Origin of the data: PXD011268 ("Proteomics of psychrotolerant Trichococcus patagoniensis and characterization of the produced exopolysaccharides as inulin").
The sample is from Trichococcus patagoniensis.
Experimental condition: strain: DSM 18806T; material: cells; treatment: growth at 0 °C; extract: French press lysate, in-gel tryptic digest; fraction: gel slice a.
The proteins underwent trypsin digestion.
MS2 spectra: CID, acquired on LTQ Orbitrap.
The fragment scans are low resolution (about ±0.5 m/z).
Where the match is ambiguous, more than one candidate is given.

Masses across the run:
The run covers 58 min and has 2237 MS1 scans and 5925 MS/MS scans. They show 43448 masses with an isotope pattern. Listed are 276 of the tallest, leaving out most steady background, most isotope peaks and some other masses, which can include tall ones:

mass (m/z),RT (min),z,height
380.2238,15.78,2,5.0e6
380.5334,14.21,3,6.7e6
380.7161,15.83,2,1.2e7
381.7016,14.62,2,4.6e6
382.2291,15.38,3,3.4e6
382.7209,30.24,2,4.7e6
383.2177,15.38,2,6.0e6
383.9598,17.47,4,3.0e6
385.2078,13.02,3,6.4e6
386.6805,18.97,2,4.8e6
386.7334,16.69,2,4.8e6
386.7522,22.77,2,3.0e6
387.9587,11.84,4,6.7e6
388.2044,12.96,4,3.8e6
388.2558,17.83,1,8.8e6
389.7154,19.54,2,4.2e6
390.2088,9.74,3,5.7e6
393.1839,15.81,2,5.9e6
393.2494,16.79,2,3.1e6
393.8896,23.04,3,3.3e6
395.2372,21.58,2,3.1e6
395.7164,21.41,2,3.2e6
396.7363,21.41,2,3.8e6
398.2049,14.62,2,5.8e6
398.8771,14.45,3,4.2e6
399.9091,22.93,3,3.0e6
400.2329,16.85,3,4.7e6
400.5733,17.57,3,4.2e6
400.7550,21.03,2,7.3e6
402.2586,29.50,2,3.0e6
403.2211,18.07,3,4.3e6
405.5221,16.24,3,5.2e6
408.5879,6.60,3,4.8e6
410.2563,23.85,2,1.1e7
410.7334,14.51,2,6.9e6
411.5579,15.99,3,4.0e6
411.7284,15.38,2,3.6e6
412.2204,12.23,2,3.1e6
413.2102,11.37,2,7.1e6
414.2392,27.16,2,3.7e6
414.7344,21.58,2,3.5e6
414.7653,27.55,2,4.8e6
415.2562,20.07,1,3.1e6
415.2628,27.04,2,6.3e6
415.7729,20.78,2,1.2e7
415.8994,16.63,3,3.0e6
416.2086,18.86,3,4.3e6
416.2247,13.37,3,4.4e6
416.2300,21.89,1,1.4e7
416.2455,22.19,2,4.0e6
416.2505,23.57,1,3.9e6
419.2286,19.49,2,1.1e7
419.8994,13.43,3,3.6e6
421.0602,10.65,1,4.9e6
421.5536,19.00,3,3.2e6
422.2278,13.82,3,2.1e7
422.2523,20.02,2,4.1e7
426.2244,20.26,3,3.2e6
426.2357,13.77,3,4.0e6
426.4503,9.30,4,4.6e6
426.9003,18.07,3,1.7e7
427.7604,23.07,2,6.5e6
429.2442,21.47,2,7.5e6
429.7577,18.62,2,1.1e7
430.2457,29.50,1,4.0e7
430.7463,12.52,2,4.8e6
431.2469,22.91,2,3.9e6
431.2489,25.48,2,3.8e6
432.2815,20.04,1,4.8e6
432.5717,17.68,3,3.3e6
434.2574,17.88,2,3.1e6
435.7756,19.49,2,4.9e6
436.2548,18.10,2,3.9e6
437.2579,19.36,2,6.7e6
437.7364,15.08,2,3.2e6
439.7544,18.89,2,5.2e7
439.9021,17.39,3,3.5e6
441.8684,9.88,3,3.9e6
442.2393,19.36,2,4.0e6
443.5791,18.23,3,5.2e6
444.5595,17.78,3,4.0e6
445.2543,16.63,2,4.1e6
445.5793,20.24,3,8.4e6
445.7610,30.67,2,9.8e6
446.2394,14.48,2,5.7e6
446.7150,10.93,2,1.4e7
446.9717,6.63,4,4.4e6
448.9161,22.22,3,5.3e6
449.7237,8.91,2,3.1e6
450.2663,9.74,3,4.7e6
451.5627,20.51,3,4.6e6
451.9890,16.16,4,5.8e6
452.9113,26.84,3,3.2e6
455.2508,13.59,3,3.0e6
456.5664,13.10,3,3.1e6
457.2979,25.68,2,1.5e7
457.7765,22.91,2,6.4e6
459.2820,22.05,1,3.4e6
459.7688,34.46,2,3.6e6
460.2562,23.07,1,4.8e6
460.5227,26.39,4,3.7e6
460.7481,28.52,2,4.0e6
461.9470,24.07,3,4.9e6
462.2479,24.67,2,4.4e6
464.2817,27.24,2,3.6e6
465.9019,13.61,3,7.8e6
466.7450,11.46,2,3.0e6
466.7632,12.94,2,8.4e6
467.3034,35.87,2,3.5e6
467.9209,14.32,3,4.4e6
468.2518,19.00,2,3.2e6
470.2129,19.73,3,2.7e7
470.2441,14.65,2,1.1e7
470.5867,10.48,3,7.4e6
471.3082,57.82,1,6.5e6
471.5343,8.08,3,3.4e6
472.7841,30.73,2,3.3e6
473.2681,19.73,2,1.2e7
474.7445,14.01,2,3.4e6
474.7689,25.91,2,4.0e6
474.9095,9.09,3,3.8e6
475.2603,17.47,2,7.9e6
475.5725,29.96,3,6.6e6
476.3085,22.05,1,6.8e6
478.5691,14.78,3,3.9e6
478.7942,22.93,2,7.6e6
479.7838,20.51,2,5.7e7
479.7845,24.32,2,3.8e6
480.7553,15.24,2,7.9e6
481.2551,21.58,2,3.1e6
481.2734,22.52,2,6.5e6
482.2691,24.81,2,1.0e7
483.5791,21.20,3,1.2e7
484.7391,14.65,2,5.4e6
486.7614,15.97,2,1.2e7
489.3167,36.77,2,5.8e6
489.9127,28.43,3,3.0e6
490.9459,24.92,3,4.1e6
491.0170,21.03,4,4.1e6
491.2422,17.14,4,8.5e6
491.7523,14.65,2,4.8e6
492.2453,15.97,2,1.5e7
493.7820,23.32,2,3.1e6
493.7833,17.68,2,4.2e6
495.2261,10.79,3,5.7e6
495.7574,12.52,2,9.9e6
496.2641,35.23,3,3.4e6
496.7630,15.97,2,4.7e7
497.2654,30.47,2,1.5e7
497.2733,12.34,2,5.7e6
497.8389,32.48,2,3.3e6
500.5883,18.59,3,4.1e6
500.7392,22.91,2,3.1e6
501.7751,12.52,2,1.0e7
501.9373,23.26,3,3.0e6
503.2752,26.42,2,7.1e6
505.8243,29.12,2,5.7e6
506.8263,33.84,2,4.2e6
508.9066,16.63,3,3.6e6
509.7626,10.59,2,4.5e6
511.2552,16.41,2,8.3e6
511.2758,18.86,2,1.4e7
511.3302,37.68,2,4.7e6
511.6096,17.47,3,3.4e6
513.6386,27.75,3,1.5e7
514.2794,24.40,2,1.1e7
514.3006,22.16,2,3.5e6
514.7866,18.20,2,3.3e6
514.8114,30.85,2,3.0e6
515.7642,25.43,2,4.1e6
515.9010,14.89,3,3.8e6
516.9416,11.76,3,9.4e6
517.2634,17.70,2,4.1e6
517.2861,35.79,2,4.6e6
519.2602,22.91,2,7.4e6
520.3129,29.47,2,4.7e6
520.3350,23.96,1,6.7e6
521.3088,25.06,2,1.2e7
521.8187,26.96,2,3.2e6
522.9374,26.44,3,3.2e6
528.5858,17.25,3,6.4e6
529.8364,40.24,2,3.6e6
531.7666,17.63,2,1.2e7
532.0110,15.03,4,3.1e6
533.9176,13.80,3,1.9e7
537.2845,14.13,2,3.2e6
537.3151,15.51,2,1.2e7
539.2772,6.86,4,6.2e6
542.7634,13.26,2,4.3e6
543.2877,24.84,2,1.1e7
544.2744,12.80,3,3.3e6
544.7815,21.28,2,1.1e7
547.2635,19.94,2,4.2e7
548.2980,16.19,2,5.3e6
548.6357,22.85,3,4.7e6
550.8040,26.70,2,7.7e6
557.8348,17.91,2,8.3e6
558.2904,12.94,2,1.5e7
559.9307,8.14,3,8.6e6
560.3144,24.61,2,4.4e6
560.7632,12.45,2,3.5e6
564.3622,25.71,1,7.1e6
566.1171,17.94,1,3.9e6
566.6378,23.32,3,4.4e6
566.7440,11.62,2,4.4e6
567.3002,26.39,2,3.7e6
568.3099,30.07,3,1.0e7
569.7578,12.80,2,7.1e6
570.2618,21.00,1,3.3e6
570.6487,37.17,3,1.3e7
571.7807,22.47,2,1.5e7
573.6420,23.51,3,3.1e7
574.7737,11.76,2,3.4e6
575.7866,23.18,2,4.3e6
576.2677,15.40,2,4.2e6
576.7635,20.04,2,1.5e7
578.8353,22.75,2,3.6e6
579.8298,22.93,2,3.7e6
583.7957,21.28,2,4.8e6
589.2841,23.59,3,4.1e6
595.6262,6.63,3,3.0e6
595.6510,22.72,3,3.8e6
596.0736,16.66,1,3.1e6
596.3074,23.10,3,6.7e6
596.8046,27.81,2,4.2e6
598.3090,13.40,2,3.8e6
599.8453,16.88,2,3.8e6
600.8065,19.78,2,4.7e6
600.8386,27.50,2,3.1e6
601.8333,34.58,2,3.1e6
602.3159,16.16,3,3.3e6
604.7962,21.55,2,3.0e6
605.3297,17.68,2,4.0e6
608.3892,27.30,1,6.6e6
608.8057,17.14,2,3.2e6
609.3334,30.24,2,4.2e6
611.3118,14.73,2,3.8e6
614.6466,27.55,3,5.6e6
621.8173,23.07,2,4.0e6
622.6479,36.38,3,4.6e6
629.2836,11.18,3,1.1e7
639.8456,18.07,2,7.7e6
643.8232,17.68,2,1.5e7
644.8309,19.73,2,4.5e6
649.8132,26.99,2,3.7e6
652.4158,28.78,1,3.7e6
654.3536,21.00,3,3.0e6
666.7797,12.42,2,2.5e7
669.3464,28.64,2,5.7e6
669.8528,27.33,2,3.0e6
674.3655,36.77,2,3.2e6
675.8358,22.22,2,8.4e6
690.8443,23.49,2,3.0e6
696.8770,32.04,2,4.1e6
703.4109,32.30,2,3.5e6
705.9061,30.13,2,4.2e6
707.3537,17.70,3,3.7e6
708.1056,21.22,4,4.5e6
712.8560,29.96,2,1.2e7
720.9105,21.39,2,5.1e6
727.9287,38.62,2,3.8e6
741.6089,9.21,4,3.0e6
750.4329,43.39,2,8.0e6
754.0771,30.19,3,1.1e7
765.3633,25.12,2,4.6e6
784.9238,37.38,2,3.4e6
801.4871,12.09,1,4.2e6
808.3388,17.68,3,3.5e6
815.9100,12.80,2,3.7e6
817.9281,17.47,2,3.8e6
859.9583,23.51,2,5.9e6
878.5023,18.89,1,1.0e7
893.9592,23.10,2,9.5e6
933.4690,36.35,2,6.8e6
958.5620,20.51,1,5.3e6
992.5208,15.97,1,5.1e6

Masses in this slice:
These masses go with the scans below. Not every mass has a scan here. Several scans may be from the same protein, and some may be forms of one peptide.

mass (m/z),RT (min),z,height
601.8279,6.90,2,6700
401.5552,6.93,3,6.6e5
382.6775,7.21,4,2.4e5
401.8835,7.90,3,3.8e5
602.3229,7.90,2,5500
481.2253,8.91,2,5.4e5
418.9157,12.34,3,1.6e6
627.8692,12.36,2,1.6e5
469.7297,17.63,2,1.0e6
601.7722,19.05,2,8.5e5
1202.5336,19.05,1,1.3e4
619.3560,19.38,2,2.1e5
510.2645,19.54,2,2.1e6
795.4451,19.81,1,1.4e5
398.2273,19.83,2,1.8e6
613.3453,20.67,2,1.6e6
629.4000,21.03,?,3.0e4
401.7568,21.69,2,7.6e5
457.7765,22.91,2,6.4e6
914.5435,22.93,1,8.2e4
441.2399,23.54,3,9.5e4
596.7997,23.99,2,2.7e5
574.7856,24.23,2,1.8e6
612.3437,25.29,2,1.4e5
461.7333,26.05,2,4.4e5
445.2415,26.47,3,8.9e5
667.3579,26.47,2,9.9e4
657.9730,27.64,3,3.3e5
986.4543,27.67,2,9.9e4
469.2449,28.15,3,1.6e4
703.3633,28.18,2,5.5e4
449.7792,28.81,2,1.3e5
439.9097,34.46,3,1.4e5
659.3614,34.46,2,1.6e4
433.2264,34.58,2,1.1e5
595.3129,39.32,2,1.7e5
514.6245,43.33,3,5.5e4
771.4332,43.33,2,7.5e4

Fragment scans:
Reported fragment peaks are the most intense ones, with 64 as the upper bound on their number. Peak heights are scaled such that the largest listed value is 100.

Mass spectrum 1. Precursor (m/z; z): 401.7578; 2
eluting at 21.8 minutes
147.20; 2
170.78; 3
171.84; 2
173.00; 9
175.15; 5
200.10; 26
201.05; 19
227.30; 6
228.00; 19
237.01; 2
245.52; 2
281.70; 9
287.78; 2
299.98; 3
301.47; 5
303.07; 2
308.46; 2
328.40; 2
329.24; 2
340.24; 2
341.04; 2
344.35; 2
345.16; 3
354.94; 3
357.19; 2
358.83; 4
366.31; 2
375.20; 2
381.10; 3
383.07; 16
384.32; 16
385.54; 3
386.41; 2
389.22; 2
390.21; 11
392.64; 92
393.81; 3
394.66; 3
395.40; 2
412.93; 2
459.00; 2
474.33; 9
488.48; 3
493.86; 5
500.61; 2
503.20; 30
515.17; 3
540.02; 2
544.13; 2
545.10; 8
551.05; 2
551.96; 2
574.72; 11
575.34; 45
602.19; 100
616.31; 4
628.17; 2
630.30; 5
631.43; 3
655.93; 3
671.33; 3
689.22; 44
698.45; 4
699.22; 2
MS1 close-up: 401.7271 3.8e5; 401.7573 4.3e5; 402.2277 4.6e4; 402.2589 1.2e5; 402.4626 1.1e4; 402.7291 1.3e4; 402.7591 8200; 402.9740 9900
Explained peaks: 147.20: y1+; 303.07: y3+; 390.21: y4+; 503.20: y5+; 602.19: y6+; 689.22: y7+; 299.98: b3+; 228.00: y2-H2O+; 671.33: y7-H2O+; 173.00: a2+; 392.64: p-H2O++
Proposed peptide: ISVISGVK [fairly confident]

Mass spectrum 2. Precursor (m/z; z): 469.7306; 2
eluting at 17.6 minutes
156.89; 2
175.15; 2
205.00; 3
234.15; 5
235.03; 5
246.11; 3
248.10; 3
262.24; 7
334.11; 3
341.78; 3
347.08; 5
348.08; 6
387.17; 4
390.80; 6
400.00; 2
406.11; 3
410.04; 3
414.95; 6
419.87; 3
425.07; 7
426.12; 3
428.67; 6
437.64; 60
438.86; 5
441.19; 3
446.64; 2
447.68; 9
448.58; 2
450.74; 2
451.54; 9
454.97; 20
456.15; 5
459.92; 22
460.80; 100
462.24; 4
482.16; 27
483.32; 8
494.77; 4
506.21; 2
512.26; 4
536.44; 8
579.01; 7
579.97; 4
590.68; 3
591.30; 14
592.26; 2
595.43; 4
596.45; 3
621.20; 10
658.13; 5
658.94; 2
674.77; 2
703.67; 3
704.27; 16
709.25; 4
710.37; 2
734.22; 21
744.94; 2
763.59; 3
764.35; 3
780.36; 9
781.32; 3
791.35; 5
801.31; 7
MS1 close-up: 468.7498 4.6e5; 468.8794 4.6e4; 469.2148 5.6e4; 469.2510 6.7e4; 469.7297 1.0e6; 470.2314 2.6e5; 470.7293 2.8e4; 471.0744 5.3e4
Explained peaks: 234.15: y2+; 347.08: y3+; 462.24: y4+; 591.30: y5+; 704.27: y6+; 791.35: y7+; 235.03: b2+; 348.08: b3+; 764.35: a7+; 460.80: p-H2O++
Proposed peptide: M(+15.99)SLEDISK [confident]

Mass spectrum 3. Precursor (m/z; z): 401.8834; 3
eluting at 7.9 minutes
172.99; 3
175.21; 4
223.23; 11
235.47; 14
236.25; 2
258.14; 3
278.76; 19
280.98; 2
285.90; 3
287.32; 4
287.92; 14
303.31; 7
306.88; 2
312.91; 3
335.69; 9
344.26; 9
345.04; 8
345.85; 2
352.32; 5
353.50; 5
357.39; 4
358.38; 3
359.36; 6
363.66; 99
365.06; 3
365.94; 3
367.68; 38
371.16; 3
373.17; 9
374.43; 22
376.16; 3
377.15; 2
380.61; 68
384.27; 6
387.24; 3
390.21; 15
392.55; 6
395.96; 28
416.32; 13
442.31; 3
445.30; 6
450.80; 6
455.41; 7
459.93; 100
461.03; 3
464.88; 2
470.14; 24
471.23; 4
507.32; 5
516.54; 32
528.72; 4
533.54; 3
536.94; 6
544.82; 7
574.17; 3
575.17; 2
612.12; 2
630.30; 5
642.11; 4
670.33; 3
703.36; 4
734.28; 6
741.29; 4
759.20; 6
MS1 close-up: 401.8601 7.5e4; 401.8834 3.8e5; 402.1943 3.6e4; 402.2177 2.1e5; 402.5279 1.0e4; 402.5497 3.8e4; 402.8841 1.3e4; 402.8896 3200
Explained peaks: 175.21: y1+; 303.31: y2+; 374.43: y3+; 445.30: y4+; 223.23: y4++; 287.92: y5++; 703.36: y6+; 235.47: y6+++; 459.93: y8++; 516.54: y9++; 363.66: y10+++; 172.99: b2+; 373.17: b4+; 630.30: b6+; 380.61: b7++; 278.76: y5-H2O++; 395.96: p-H2O+++
Proposed peptide: N(+0.98)GLSKEEAAKR [confident]

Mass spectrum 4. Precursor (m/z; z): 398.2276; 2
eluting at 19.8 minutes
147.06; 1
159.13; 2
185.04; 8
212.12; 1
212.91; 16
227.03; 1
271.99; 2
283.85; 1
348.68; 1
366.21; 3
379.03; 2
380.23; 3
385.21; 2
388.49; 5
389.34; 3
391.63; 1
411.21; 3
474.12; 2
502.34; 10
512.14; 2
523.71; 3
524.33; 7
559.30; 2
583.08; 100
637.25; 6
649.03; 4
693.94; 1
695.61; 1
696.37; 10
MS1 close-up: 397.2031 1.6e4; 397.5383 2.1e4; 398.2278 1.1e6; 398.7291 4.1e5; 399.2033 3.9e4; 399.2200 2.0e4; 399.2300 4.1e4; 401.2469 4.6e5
Explained peaks: 583.08: y5+; 696.37: y6+; 212.91: b2+; 502.34: b5+; 649.03: b6+; 185.04: a2+; 474.12: a5+
Proposed peptide: VLAM(+15.99)AFK [confident]

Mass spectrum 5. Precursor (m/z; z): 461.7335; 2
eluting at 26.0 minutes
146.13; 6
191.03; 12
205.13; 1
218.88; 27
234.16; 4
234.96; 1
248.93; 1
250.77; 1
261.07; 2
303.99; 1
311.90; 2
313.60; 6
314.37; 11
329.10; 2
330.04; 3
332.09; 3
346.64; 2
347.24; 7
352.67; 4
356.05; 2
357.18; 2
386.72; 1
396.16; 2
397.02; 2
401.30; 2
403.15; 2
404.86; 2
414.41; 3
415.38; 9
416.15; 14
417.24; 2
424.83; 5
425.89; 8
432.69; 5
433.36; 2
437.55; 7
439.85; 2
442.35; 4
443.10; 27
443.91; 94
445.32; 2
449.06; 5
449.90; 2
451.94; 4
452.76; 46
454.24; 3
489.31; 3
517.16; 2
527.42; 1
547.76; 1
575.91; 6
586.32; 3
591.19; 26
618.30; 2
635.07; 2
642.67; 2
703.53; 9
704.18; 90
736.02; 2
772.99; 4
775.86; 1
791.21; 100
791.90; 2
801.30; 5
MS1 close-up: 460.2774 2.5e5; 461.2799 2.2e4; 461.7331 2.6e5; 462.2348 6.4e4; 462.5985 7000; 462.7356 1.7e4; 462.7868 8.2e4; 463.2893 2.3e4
Relative to scan 2, this peptide measures about 15.99 Da lighter. The peaks in common include scan 2's y2+, y3+, y5+, y6+ and y7+. Moved by the same mass: scan 2's b2+ to 218.88, b3+ to 332.09.
Explained peaks: 234.16: y2+; 347.24: y3+; 591.19: y5+; 704.18: y6+; 352.67: y6++; 791.21: y7+; 396.16: y7++; 218.88: b2+; 332.09: b3+; 575.91: b5+; 330.04: y3-NH3+; 443.10: b4-H2O+; 191.03: a2+; 452.76: p-H2O++
Proposed peptide: MSLEDISK [confident]

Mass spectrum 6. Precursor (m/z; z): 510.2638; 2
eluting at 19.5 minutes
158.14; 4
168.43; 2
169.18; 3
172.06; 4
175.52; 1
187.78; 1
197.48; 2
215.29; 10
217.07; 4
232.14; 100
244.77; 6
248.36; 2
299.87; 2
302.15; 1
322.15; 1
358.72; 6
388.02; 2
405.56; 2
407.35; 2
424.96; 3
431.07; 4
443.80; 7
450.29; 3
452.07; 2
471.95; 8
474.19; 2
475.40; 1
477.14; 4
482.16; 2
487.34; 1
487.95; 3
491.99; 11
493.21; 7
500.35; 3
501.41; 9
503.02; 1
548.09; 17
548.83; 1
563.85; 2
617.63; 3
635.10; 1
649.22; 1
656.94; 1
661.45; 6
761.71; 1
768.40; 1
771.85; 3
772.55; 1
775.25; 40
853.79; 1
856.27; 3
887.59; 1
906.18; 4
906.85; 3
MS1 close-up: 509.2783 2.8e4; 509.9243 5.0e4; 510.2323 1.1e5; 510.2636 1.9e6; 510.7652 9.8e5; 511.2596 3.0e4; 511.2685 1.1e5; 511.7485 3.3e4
Explained peaks: 477.14: y4+; 548.09: y5+; 775.25: y7+; 906.18: y8+; 471.95: b4+; 856.27: b8-NH3+; 217.07: a2+; 501.41: p-H2O++
Proposed peptide: IMNLANDTK [confident]

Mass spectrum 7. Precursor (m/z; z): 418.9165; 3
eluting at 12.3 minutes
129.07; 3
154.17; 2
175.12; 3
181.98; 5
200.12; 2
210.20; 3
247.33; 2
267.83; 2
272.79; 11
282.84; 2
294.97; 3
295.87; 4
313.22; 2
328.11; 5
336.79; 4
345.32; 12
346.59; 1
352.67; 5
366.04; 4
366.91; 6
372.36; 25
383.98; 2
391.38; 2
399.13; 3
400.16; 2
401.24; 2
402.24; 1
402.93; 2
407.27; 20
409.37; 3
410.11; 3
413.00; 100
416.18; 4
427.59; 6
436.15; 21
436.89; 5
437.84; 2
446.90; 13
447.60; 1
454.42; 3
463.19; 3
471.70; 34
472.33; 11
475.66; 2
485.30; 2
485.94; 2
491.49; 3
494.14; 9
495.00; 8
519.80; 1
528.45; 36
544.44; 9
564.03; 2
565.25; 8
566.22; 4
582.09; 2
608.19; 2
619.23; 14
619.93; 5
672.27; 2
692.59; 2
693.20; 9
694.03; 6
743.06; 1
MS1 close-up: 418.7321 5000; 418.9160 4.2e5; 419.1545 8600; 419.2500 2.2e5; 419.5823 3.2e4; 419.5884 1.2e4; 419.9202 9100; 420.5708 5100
Explained peaks: 175.12: y1+; 345.32: y3+; 416.18: y4+; 544.44: y5+; 272.79: y5++; 336.79: y6++; 372.36: y7++; 436.15: y8++; 471.70: y9++; 528.45: y10++; 200.12: b2+; 313.22: b3+; 494.14: b5-H2O+; 446.90: b9-H2O++; 413.00: p-H2O+++
Proposed peptide: QAIAQAQKAGIR [confident]

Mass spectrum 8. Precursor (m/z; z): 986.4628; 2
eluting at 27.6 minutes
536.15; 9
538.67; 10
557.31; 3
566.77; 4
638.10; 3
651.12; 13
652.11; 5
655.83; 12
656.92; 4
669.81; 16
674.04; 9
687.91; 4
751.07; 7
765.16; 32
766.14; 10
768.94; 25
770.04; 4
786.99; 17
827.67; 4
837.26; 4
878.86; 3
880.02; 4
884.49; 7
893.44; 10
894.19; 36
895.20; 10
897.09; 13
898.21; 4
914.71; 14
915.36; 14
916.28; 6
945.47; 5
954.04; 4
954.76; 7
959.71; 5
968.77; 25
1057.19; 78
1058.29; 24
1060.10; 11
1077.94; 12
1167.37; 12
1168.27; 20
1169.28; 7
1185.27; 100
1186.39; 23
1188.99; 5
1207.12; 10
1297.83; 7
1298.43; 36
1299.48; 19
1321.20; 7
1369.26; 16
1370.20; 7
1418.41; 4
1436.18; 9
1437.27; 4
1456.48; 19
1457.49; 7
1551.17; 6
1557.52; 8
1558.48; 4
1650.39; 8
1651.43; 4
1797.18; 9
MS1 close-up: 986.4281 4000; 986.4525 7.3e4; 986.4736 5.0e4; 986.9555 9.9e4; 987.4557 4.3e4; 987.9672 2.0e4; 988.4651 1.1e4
Explained peaks: 536.15: y4+; 651.12: y5+; 765.16: y6+; 894.19: y7+; 1057.19: y8+; 1185.27: y9+; 1298.43: y10+; 1456.48: y12+; 1557.52: y13+; 893.44: y15++; 674.04: b7+; 915.36: b9+; 1167.37: y9-H2O+; 1168.27: y9-NH3+; 827.67: y14-H2O++; 1418.41: b13-H2O+; 652.11: y5+ M+1; 766.14: y6+ M+1; 895.20: y7+ M+1; 916.28: b9+ M+1; 1058.29: y8+ M+1; 1169.28: y9-NH3+ M+1; 1186.39: y9+ M+1; 1299.48: y10+ M+1; 1457.49: y12+ M+1; 1558.48: y13+ M+1
Proposed peptide: VSIDTSAIQYENDDVM(+15.99)R [confident]

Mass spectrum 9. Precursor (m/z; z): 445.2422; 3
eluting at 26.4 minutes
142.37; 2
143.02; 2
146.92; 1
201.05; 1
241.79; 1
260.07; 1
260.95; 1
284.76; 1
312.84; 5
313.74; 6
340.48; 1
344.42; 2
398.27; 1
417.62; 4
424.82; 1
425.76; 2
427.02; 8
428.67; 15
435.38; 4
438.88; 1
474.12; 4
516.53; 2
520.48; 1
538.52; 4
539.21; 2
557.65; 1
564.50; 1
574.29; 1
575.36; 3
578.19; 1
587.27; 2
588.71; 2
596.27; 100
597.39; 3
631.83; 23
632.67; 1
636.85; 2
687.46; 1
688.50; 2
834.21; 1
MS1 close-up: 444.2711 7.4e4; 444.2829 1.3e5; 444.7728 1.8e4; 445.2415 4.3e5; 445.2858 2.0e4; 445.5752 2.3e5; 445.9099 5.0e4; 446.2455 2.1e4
Explained peaks: 596.27: y10++; 631.83: y11++
Proposed peptide: AADEIADM(+15.99)LIKK [confident]

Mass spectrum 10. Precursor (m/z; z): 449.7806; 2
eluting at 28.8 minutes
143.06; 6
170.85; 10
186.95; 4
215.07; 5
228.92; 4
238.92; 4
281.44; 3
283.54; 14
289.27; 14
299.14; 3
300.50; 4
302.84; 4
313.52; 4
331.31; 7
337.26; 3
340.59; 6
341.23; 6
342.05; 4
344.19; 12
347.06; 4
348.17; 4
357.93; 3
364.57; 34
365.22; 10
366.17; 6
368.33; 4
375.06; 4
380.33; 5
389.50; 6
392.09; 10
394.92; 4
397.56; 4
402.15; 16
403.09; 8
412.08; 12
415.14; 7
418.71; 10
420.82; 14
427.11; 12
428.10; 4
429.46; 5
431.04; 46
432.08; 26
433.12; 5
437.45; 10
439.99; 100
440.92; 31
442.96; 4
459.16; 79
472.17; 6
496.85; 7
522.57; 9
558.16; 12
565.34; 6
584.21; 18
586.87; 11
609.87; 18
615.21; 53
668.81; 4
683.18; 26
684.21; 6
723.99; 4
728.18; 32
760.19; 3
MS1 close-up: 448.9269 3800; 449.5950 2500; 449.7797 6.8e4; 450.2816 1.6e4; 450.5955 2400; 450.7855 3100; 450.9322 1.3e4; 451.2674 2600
Explained peaks: 402.15: y3+; 459.16: y4+; 558.16: y5+; 615.21: y6+; 728.18: y7+; 364.57: y7++; 170.85: b2+; 341.23: b4+; 143.06: a2+
Proposed peptide: GILGVGINR [confident]

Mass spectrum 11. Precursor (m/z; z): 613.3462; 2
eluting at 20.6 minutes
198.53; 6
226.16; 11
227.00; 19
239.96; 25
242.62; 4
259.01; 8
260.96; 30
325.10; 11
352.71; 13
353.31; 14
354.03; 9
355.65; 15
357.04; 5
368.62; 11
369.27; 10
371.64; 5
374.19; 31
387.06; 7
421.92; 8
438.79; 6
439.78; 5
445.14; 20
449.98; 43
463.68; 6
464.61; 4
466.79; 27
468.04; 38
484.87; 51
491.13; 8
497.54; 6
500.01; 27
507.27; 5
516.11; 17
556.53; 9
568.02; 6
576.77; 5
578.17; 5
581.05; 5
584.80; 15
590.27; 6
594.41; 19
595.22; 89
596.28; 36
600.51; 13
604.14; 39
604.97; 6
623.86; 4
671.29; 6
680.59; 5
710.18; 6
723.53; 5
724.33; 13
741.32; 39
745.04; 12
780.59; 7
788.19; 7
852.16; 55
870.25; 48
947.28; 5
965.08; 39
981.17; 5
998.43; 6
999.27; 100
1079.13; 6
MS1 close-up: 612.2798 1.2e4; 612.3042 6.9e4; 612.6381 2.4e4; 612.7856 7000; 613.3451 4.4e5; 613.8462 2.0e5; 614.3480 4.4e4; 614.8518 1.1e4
Explained peaks: 260.96: y2+; 374.19: y3+; 445.14: y4+; 516.11: y5+; 259.01: y5++; 741.32: y7+; 870.25: y8+; 999.27: y9+; 500.01: y9++; 556.53: y10++; 227.00: b2+; 484.87: b4+; 710.18: b6+; 852.16: b8+; 357.04: y3-NH3+; 981.17: y9-H2O+; 947.28: b9-H2O+; 604.14: p-H2O++
Proposed peptide: LLEEQPAALNK [confident]

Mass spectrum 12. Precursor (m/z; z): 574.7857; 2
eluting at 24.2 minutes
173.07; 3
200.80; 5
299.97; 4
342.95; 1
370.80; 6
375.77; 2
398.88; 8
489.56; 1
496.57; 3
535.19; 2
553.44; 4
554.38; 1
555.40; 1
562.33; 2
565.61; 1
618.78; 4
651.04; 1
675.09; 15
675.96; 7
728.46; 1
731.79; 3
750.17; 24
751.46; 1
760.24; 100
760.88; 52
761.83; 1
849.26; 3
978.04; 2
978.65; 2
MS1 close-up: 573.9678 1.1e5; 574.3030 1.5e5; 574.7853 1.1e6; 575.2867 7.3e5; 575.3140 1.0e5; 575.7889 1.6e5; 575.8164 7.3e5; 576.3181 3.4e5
Explained peaks: 750.17: y6+; 375.77: y6++; 849.26: y7+; 299.97: b3+; 398.88: b4+
Proposed peptide: VAEVPFESDR [fairly confident]

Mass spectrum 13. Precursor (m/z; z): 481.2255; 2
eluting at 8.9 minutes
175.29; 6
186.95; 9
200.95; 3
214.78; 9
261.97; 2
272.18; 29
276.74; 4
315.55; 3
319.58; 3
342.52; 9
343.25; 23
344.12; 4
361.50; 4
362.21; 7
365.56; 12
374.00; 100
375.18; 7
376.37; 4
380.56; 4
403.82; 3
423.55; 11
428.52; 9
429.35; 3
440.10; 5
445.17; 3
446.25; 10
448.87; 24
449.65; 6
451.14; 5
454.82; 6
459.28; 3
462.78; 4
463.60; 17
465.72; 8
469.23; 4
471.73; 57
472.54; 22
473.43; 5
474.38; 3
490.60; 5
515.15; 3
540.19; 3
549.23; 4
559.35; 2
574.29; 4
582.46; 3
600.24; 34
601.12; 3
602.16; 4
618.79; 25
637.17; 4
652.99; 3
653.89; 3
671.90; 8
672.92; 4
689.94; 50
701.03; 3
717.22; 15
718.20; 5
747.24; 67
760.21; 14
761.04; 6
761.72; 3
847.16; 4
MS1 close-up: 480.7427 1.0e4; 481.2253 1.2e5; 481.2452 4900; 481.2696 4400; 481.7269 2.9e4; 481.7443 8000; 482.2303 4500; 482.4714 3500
Explained peaks: 272.18: y2+; 343.25: y3+; 600.24: y5+; 747.24: y6+; 374.00: y6++; 423.55: y7++; 214.78: b2+; 362.21: b3+; 689.94: b6+; 602.16: b5-NH3+; 186.95: a2+; 471.73: p-H2O++
Proposed peptide: DVM(+15.99)EQAPR [confident]

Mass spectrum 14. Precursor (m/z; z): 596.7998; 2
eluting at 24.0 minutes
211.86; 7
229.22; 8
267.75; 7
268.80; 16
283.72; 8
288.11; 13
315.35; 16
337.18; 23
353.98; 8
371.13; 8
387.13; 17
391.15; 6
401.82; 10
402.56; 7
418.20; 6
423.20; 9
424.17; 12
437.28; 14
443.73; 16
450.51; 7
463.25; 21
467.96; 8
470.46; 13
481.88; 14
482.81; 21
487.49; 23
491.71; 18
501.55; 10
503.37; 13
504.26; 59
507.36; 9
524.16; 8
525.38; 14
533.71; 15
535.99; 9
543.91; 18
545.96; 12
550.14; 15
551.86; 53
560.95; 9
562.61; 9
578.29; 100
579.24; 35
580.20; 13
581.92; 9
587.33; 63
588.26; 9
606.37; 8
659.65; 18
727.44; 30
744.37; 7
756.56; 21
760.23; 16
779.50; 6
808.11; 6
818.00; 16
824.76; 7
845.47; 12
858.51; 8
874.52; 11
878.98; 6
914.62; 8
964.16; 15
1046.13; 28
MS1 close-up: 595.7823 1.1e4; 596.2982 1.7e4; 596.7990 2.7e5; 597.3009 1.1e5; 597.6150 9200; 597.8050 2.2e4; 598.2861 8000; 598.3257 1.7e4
Explained peaks: none
Proposed peptide: not identified

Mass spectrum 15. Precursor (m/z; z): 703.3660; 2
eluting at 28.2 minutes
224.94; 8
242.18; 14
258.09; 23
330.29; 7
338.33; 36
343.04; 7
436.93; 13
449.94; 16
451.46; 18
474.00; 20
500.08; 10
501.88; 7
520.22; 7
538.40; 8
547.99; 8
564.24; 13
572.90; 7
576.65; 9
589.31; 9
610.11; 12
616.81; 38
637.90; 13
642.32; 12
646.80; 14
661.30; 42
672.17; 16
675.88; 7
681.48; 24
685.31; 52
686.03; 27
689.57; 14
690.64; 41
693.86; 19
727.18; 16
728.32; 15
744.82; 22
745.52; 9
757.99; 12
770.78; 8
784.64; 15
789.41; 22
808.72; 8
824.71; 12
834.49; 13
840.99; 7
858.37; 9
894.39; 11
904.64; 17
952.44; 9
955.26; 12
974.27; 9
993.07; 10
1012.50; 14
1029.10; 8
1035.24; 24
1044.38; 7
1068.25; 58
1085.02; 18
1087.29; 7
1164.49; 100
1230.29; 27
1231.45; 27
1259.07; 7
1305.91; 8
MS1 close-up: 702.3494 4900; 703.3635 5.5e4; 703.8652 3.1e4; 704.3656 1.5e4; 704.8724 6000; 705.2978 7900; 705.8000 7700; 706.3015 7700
Explained peaks: 338.33: y2+; 564.24: y4+; 661.30: y5+; 789.41: y6+; 904.64: y7+; 1035.24: y8+; 1164.49: y9+; 646.80: y10++; 242.18: b2+; 955.26: b8+; 1068.25: b9+; 1231.45: b10+; 224.94: b2-NH3+; 727.18: b6-H2O+; 343.04: a3+; 474.00: a4+
Proposed peptide: IQEMDQPIIYR [confident]

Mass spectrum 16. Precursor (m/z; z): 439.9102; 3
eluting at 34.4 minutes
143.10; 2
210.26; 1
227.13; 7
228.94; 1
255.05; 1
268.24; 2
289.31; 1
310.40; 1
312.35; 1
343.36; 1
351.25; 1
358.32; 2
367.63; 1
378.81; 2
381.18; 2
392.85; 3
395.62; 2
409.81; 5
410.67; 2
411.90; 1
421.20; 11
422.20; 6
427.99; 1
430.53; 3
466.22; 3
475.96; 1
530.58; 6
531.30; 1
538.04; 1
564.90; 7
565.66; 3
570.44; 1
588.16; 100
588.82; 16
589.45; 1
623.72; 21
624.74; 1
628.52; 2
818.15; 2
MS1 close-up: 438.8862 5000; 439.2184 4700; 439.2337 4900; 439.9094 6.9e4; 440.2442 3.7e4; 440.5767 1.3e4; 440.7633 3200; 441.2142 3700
Explained peaks: 588.16: y10++; 392.85: y10+++; 623.72: y11++; 143.10: b2+
Proposed peptide: AADEIADMLIKK [fairly confident]

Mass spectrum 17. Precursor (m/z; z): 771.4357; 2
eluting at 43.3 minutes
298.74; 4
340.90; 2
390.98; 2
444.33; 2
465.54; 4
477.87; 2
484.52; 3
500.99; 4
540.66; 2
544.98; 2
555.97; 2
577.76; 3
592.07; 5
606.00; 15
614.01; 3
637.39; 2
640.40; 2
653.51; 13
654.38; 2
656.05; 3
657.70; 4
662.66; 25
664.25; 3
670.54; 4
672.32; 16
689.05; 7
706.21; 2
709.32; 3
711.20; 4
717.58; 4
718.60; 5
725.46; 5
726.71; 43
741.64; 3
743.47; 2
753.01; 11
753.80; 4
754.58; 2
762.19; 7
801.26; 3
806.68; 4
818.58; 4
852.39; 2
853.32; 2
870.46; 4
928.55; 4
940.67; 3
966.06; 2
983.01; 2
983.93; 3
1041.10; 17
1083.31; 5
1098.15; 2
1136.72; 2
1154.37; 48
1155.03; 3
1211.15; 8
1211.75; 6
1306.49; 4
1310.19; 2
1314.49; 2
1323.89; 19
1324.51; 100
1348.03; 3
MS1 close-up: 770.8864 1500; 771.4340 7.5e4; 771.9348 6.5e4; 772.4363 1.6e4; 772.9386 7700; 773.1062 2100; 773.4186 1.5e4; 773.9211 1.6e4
Explained peaks: 500.99: y5+; 870.46: y8+; 664.25: y12++; 672.32: b6+; 1041.10: b9+; 1154.37: b10+; 606.00: b11++; 1324.51: b12+; 662.66: b12++; 726.71: b13++; 1306.49: b12-H2O+
Proposed peptide: LTNDDIKQILGIQA [confident]

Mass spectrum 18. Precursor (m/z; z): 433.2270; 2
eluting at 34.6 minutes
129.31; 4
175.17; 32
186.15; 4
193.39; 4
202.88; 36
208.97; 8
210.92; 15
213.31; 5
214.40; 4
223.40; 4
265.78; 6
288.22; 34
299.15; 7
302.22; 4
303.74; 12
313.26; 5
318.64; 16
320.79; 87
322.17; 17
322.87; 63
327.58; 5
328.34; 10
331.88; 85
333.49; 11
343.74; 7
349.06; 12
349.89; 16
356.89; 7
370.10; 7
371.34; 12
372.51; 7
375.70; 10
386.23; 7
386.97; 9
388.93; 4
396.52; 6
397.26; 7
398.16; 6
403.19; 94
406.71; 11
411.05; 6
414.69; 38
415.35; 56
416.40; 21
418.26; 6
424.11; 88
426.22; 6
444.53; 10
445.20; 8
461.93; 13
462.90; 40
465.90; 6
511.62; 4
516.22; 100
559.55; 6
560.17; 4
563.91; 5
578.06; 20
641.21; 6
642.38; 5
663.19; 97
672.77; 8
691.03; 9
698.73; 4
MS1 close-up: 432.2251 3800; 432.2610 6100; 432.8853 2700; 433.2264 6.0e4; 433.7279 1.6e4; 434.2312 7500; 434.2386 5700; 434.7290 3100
Explained peaks: 288.22: y2+; 403.19: y3+; 516.22: y4+; 663.19: y5+; 375.70: y6++; 202.88: b2+; 349.89: b3+; 462.90: b4+; 578.06: b5+; 691.03: b6+; 560.17: b5-H2O+; 322.17: a3+; 331.88: b3-H2O+ or y5++; 424.11: p-H2O++
Proposed peptide: DSFLDIR [confident]

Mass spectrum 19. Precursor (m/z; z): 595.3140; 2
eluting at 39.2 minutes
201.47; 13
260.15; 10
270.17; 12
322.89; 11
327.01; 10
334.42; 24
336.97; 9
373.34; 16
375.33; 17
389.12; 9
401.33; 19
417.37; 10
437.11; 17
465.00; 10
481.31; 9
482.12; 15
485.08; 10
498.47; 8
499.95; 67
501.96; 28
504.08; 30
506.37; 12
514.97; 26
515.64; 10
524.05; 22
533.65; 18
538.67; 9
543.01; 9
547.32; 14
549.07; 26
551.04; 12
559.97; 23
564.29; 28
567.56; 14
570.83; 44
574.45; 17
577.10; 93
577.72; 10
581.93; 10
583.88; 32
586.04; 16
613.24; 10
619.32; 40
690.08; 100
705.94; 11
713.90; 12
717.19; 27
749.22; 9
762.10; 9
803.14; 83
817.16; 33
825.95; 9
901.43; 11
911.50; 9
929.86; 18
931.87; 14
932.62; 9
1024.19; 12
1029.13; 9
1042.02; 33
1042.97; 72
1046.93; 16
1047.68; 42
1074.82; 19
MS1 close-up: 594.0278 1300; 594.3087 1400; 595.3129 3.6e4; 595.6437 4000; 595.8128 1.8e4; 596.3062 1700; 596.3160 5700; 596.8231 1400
Explained peaks: 260.15: y2+; 504.08: y4+; 619.32: y5+; 690.08: y6+; 803.14: y7+; 524.05: y9++; 499.95: b5+; 570.83: b6+; 817.16: b8+; 586.04: p-H2O++
Proposed peptide: AADEIADMLIK [confident]

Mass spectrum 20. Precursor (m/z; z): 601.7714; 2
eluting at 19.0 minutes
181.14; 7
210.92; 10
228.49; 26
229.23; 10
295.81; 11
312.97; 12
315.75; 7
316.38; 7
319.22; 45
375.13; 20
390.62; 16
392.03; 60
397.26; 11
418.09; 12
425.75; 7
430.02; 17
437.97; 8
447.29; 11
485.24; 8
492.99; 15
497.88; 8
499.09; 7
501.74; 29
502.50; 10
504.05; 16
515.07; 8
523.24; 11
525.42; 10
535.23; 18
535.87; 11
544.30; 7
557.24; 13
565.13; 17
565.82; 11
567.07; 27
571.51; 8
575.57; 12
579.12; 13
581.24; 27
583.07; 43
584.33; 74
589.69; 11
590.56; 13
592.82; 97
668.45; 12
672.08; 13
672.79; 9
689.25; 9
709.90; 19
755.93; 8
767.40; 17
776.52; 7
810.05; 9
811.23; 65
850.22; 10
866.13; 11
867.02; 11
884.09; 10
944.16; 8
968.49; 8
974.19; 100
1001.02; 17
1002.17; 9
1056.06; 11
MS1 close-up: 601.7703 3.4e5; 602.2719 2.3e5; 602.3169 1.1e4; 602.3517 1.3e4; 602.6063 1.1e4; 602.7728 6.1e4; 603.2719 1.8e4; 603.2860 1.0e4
Explained peaks: 319.22: y3+; 418.09: y4+; 581.24: y5+; 811.23: y7+; 974.19: y8+; 392.03: b3+; 492.99: b4+; 884.09: b7+; 210.92: b2-H2O+; 375.13: b3-NH3+; 592.82: p-H2O++
Proposed peptide: NNYTEYVGDK [confident]

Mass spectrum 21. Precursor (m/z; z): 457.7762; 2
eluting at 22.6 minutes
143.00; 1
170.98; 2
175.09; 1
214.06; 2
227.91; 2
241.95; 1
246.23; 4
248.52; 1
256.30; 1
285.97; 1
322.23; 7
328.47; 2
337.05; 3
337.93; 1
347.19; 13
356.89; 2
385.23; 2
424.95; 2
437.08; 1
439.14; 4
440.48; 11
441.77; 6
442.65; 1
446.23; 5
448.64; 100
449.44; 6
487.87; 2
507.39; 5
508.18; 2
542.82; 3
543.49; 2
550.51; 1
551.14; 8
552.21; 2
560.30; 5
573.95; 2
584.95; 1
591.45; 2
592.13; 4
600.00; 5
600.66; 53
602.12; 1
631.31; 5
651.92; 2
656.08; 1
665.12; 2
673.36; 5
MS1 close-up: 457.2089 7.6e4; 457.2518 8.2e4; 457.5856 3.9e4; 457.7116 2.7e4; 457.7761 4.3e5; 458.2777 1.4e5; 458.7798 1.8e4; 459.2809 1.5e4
Explained peaks: 246.23: y2+; 347.19: y3+; 446.23: y4+; 560.30: y5+; 673.36: y6+; 448.64: p-H2O++
Proposed peptide: QLLNVTAR [confident]

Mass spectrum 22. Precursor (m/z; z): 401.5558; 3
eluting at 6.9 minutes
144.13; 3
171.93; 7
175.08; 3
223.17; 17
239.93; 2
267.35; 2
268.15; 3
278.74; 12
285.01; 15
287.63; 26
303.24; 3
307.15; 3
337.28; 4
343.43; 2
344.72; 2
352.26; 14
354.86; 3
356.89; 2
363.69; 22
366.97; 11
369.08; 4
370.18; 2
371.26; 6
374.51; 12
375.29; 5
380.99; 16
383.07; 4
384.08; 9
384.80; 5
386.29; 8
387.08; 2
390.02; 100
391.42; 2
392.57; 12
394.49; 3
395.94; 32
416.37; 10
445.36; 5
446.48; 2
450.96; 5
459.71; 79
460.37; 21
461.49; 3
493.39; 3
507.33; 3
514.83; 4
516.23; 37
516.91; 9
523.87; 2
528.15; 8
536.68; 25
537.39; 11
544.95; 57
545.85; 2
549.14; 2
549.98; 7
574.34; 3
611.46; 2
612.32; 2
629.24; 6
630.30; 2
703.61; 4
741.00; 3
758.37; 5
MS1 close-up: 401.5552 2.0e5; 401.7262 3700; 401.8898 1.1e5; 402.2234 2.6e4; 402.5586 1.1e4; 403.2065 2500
Against scan 3, this peptide measures about 0.98 Da lighter. Shared peaks include that scan's y1+, y2+, y4++, y5++, y8++, y9++ and y10+++.
Explained peaks: 175.08: y1+; 303.24: y2+; 223.17: y4++; 574.34: y5+; 287.63: y5++; 352.26: y6++; 416.37: y7++; 459.71: y8++; 516.23: y9++; 544.95: y10++; 363.69: y10+++; 171.93: b2+; 285.01: b3+; 629.24: b6+; 758.37: b7+; 278.74: y5-H2O++; 630.30: b6+ M+1
Proposed peptide: NGLSKEEAAKR [confident]

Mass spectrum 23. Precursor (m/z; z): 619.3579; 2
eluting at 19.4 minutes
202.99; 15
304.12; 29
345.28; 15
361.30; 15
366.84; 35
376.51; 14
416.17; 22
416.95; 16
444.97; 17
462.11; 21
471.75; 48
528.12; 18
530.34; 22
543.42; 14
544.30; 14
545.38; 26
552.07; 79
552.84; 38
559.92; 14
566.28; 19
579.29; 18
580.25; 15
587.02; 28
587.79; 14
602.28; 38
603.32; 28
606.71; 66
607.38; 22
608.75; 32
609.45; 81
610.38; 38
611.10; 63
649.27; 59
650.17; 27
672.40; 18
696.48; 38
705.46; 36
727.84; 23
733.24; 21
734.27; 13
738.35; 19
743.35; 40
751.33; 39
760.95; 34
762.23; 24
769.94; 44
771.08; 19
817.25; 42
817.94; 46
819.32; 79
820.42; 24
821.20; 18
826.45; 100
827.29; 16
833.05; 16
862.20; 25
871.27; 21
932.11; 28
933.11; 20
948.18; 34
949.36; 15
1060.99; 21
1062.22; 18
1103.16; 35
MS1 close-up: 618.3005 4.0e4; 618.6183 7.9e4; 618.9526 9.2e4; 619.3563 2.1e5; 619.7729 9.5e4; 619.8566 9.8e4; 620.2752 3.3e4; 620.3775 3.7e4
Compared with scan 7, the neutral mass is about 17.03 Da lighter. Shared peaks include that scan's y3+, y4+, y5+ and y9++.
Explained peaks: 345.28: y3+; 416.17: y4+; 544.30: y5+; 672.40: y6+; 743.35: y7+; 871.27: y8+; 471.75: y9++; 566.28: b6+
Proposed peptide: (-17.03)-QAIAQAQKAGIR [confident]

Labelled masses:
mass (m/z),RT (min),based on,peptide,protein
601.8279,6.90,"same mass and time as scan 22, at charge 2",NGLSKEEAAKR,P-type Ca(2+) transporter (A0A2T5IMW7)
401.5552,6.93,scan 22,NGLSKEEAAKR,P-type Ca(2+) transporter (A0A2T5IMW7)
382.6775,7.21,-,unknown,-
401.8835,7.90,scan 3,N(+0.98)GLSKEEAAKR,P-type Ca(2+) transporter (A0A2T5IMW7)
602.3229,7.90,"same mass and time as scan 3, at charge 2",N(+0.98)GLSKEEAAKR,P-type Ca(2+) transporter (A0A2T5IMW7)
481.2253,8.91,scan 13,DVM(+15.99)EQAPR,P-type Ca(2+) transporter (A0A2T5IMW7)
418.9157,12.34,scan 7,QAIAQAQKAGIR,P-type Ca(2+) transporter (A0A2T5IMW7)
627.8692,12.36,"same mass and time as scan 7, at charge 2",QAIAQAQKAGIR,P-type Ca(2+) transporter (A0A2T5IMW7)
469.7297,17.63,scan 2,M(+15.99)SLEDISK,SNF2 family DNA or RNA helicase (A0A2T5IKA2)
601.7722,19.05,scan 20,NNYTEYVGDK,Formate acetyltransferase (A0A2T5IM95)
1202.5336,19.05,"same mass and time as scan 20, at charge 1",NNYTEYVGDK,Formate acetyltransferase (A0A2T5IM95)
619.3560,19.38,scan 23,(-17.03)-QAIAQAQKAGIR,P-type Ca(2+) transporter (A0A2T5IMW7)
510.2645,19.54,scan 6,IMNLANDTK,P-type Ca(2+) transporter (A0A2T5IMW7)
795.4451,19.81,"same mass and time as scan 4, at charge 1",VLAM(+15.99)AFK,P-type Ca(2+) transporter (A0A2T5IMW7)
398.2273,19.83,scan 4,VLAM(+15.99)AFK,P-type Ca(2+) transporter (A0A2T5IMW7)
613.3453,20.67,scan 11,LLEEQPAALNK,SNF2 family DNA or RNA helicase (A0A2T5IKA2)
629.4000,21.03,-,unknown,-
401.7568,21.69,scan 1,ISVISGVK,SNF2 family DNA or RNA helicase (A0A2T5IKA2)
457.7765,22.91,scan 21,QLLNVTAR,SNF2 family DNA or RNA helicase (A0A2T5IKA2)
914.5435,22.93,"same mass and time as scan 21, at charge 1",QLLNVTAR,SNF2 family DNA or RNA helicase (A0A2T5IKA2)
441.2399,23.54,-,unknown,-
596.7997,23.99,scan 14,unknown,-
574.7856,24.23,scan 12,VAEVPFESDR,P-type Ca(2+) transporter (A0A2T5IMW7)
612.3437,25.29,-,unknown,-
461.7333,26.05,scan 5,MSLEDISK,SNF2 family DNA or RNA helicase (A0A2T5IKA2)
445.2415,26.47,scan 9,AADEIADM(+15.99)LIKK,Formate acetyltransferase (A0A2T5IM95)
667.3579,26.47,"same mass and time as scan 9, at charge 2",AADEIADM(+15.99)LIKK,Formate acetyltransferase (A0A2T5IM95)
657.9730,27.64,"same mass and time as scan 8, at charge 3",VSIDTSAIQYENDDVM(+15.99)R,Formate acetyltransferase (A0A2T5IM95)
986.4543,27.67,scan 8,VSIDTSAIQYENDDVM(+15.99)R,Formate acetyltransferase (A0A2T5IM95)
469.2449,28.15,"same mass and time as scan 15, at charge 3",IQEMDQPIIYR,SNF2 family DNA or RNA helicase (A0A2T5IKA2)
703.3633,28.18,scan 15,IQEMDQPIIYR,SNF2 family DNA or RNA helicase (A0A2T5IKA2)
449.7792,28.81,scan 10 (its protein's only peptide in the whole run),GILGVGINR,Phosphoglucomutase (A0A2T5IMG8) (rests on one peptide)
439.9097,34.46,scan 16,AADEIADMLIKK,Formate acetyltransferase (A0A2T5IM95)
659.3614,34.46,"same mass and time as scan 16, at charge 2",AADEIADMLIKK,Formate acetyltransferase (A0A2T5IM95)
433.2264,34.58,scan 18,DSFLDIR,SNF2 family DNA or RNA helicase (A0A2T5IKA2)
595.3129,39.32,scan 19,AADEIADMLIK,Formate acetyltransferase (A0A2T5IM95)
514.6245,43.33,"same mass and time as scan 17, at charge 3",LTNDDIKQILGIQA,SNF2 family DNA or RNA helicase (A0A2T5IKA2)
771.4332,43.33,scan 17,LTNDDIKQILGIQA,SNF2 family DNA or RNA helicase (A0A2T5IKA2)

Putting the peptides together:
- Scans 1, 2, 5, 11, 15, 17, 18 and 21: 7 peptides of SNF2 family DNA or RNA helicase (C8U37_10916, A0A2T5IKA2). These scans cover residues 201-211, 215-233, 499-505, 696-703, 804-811 and 1061-1074 of its 1074 residues.
- Scans 3, 4, 6, 7, 12, 13, 22 and 23: 6 peptides of P-type Ca(2+) transporter (C8U37_10563, A0A2T5IMW7). These scans cover residues 27-37, 370-378, 415-424, 486-492, 528-539 and 733-740 of its 890 residues.
- Scans 8, 9, 16, 19 and 20: 4 peptides of Formate acetyltransferase (C8U37_10680, A0A2T5IM95). These scans cover residues 25-34, 380-396 and 565-576 of its 756 residues.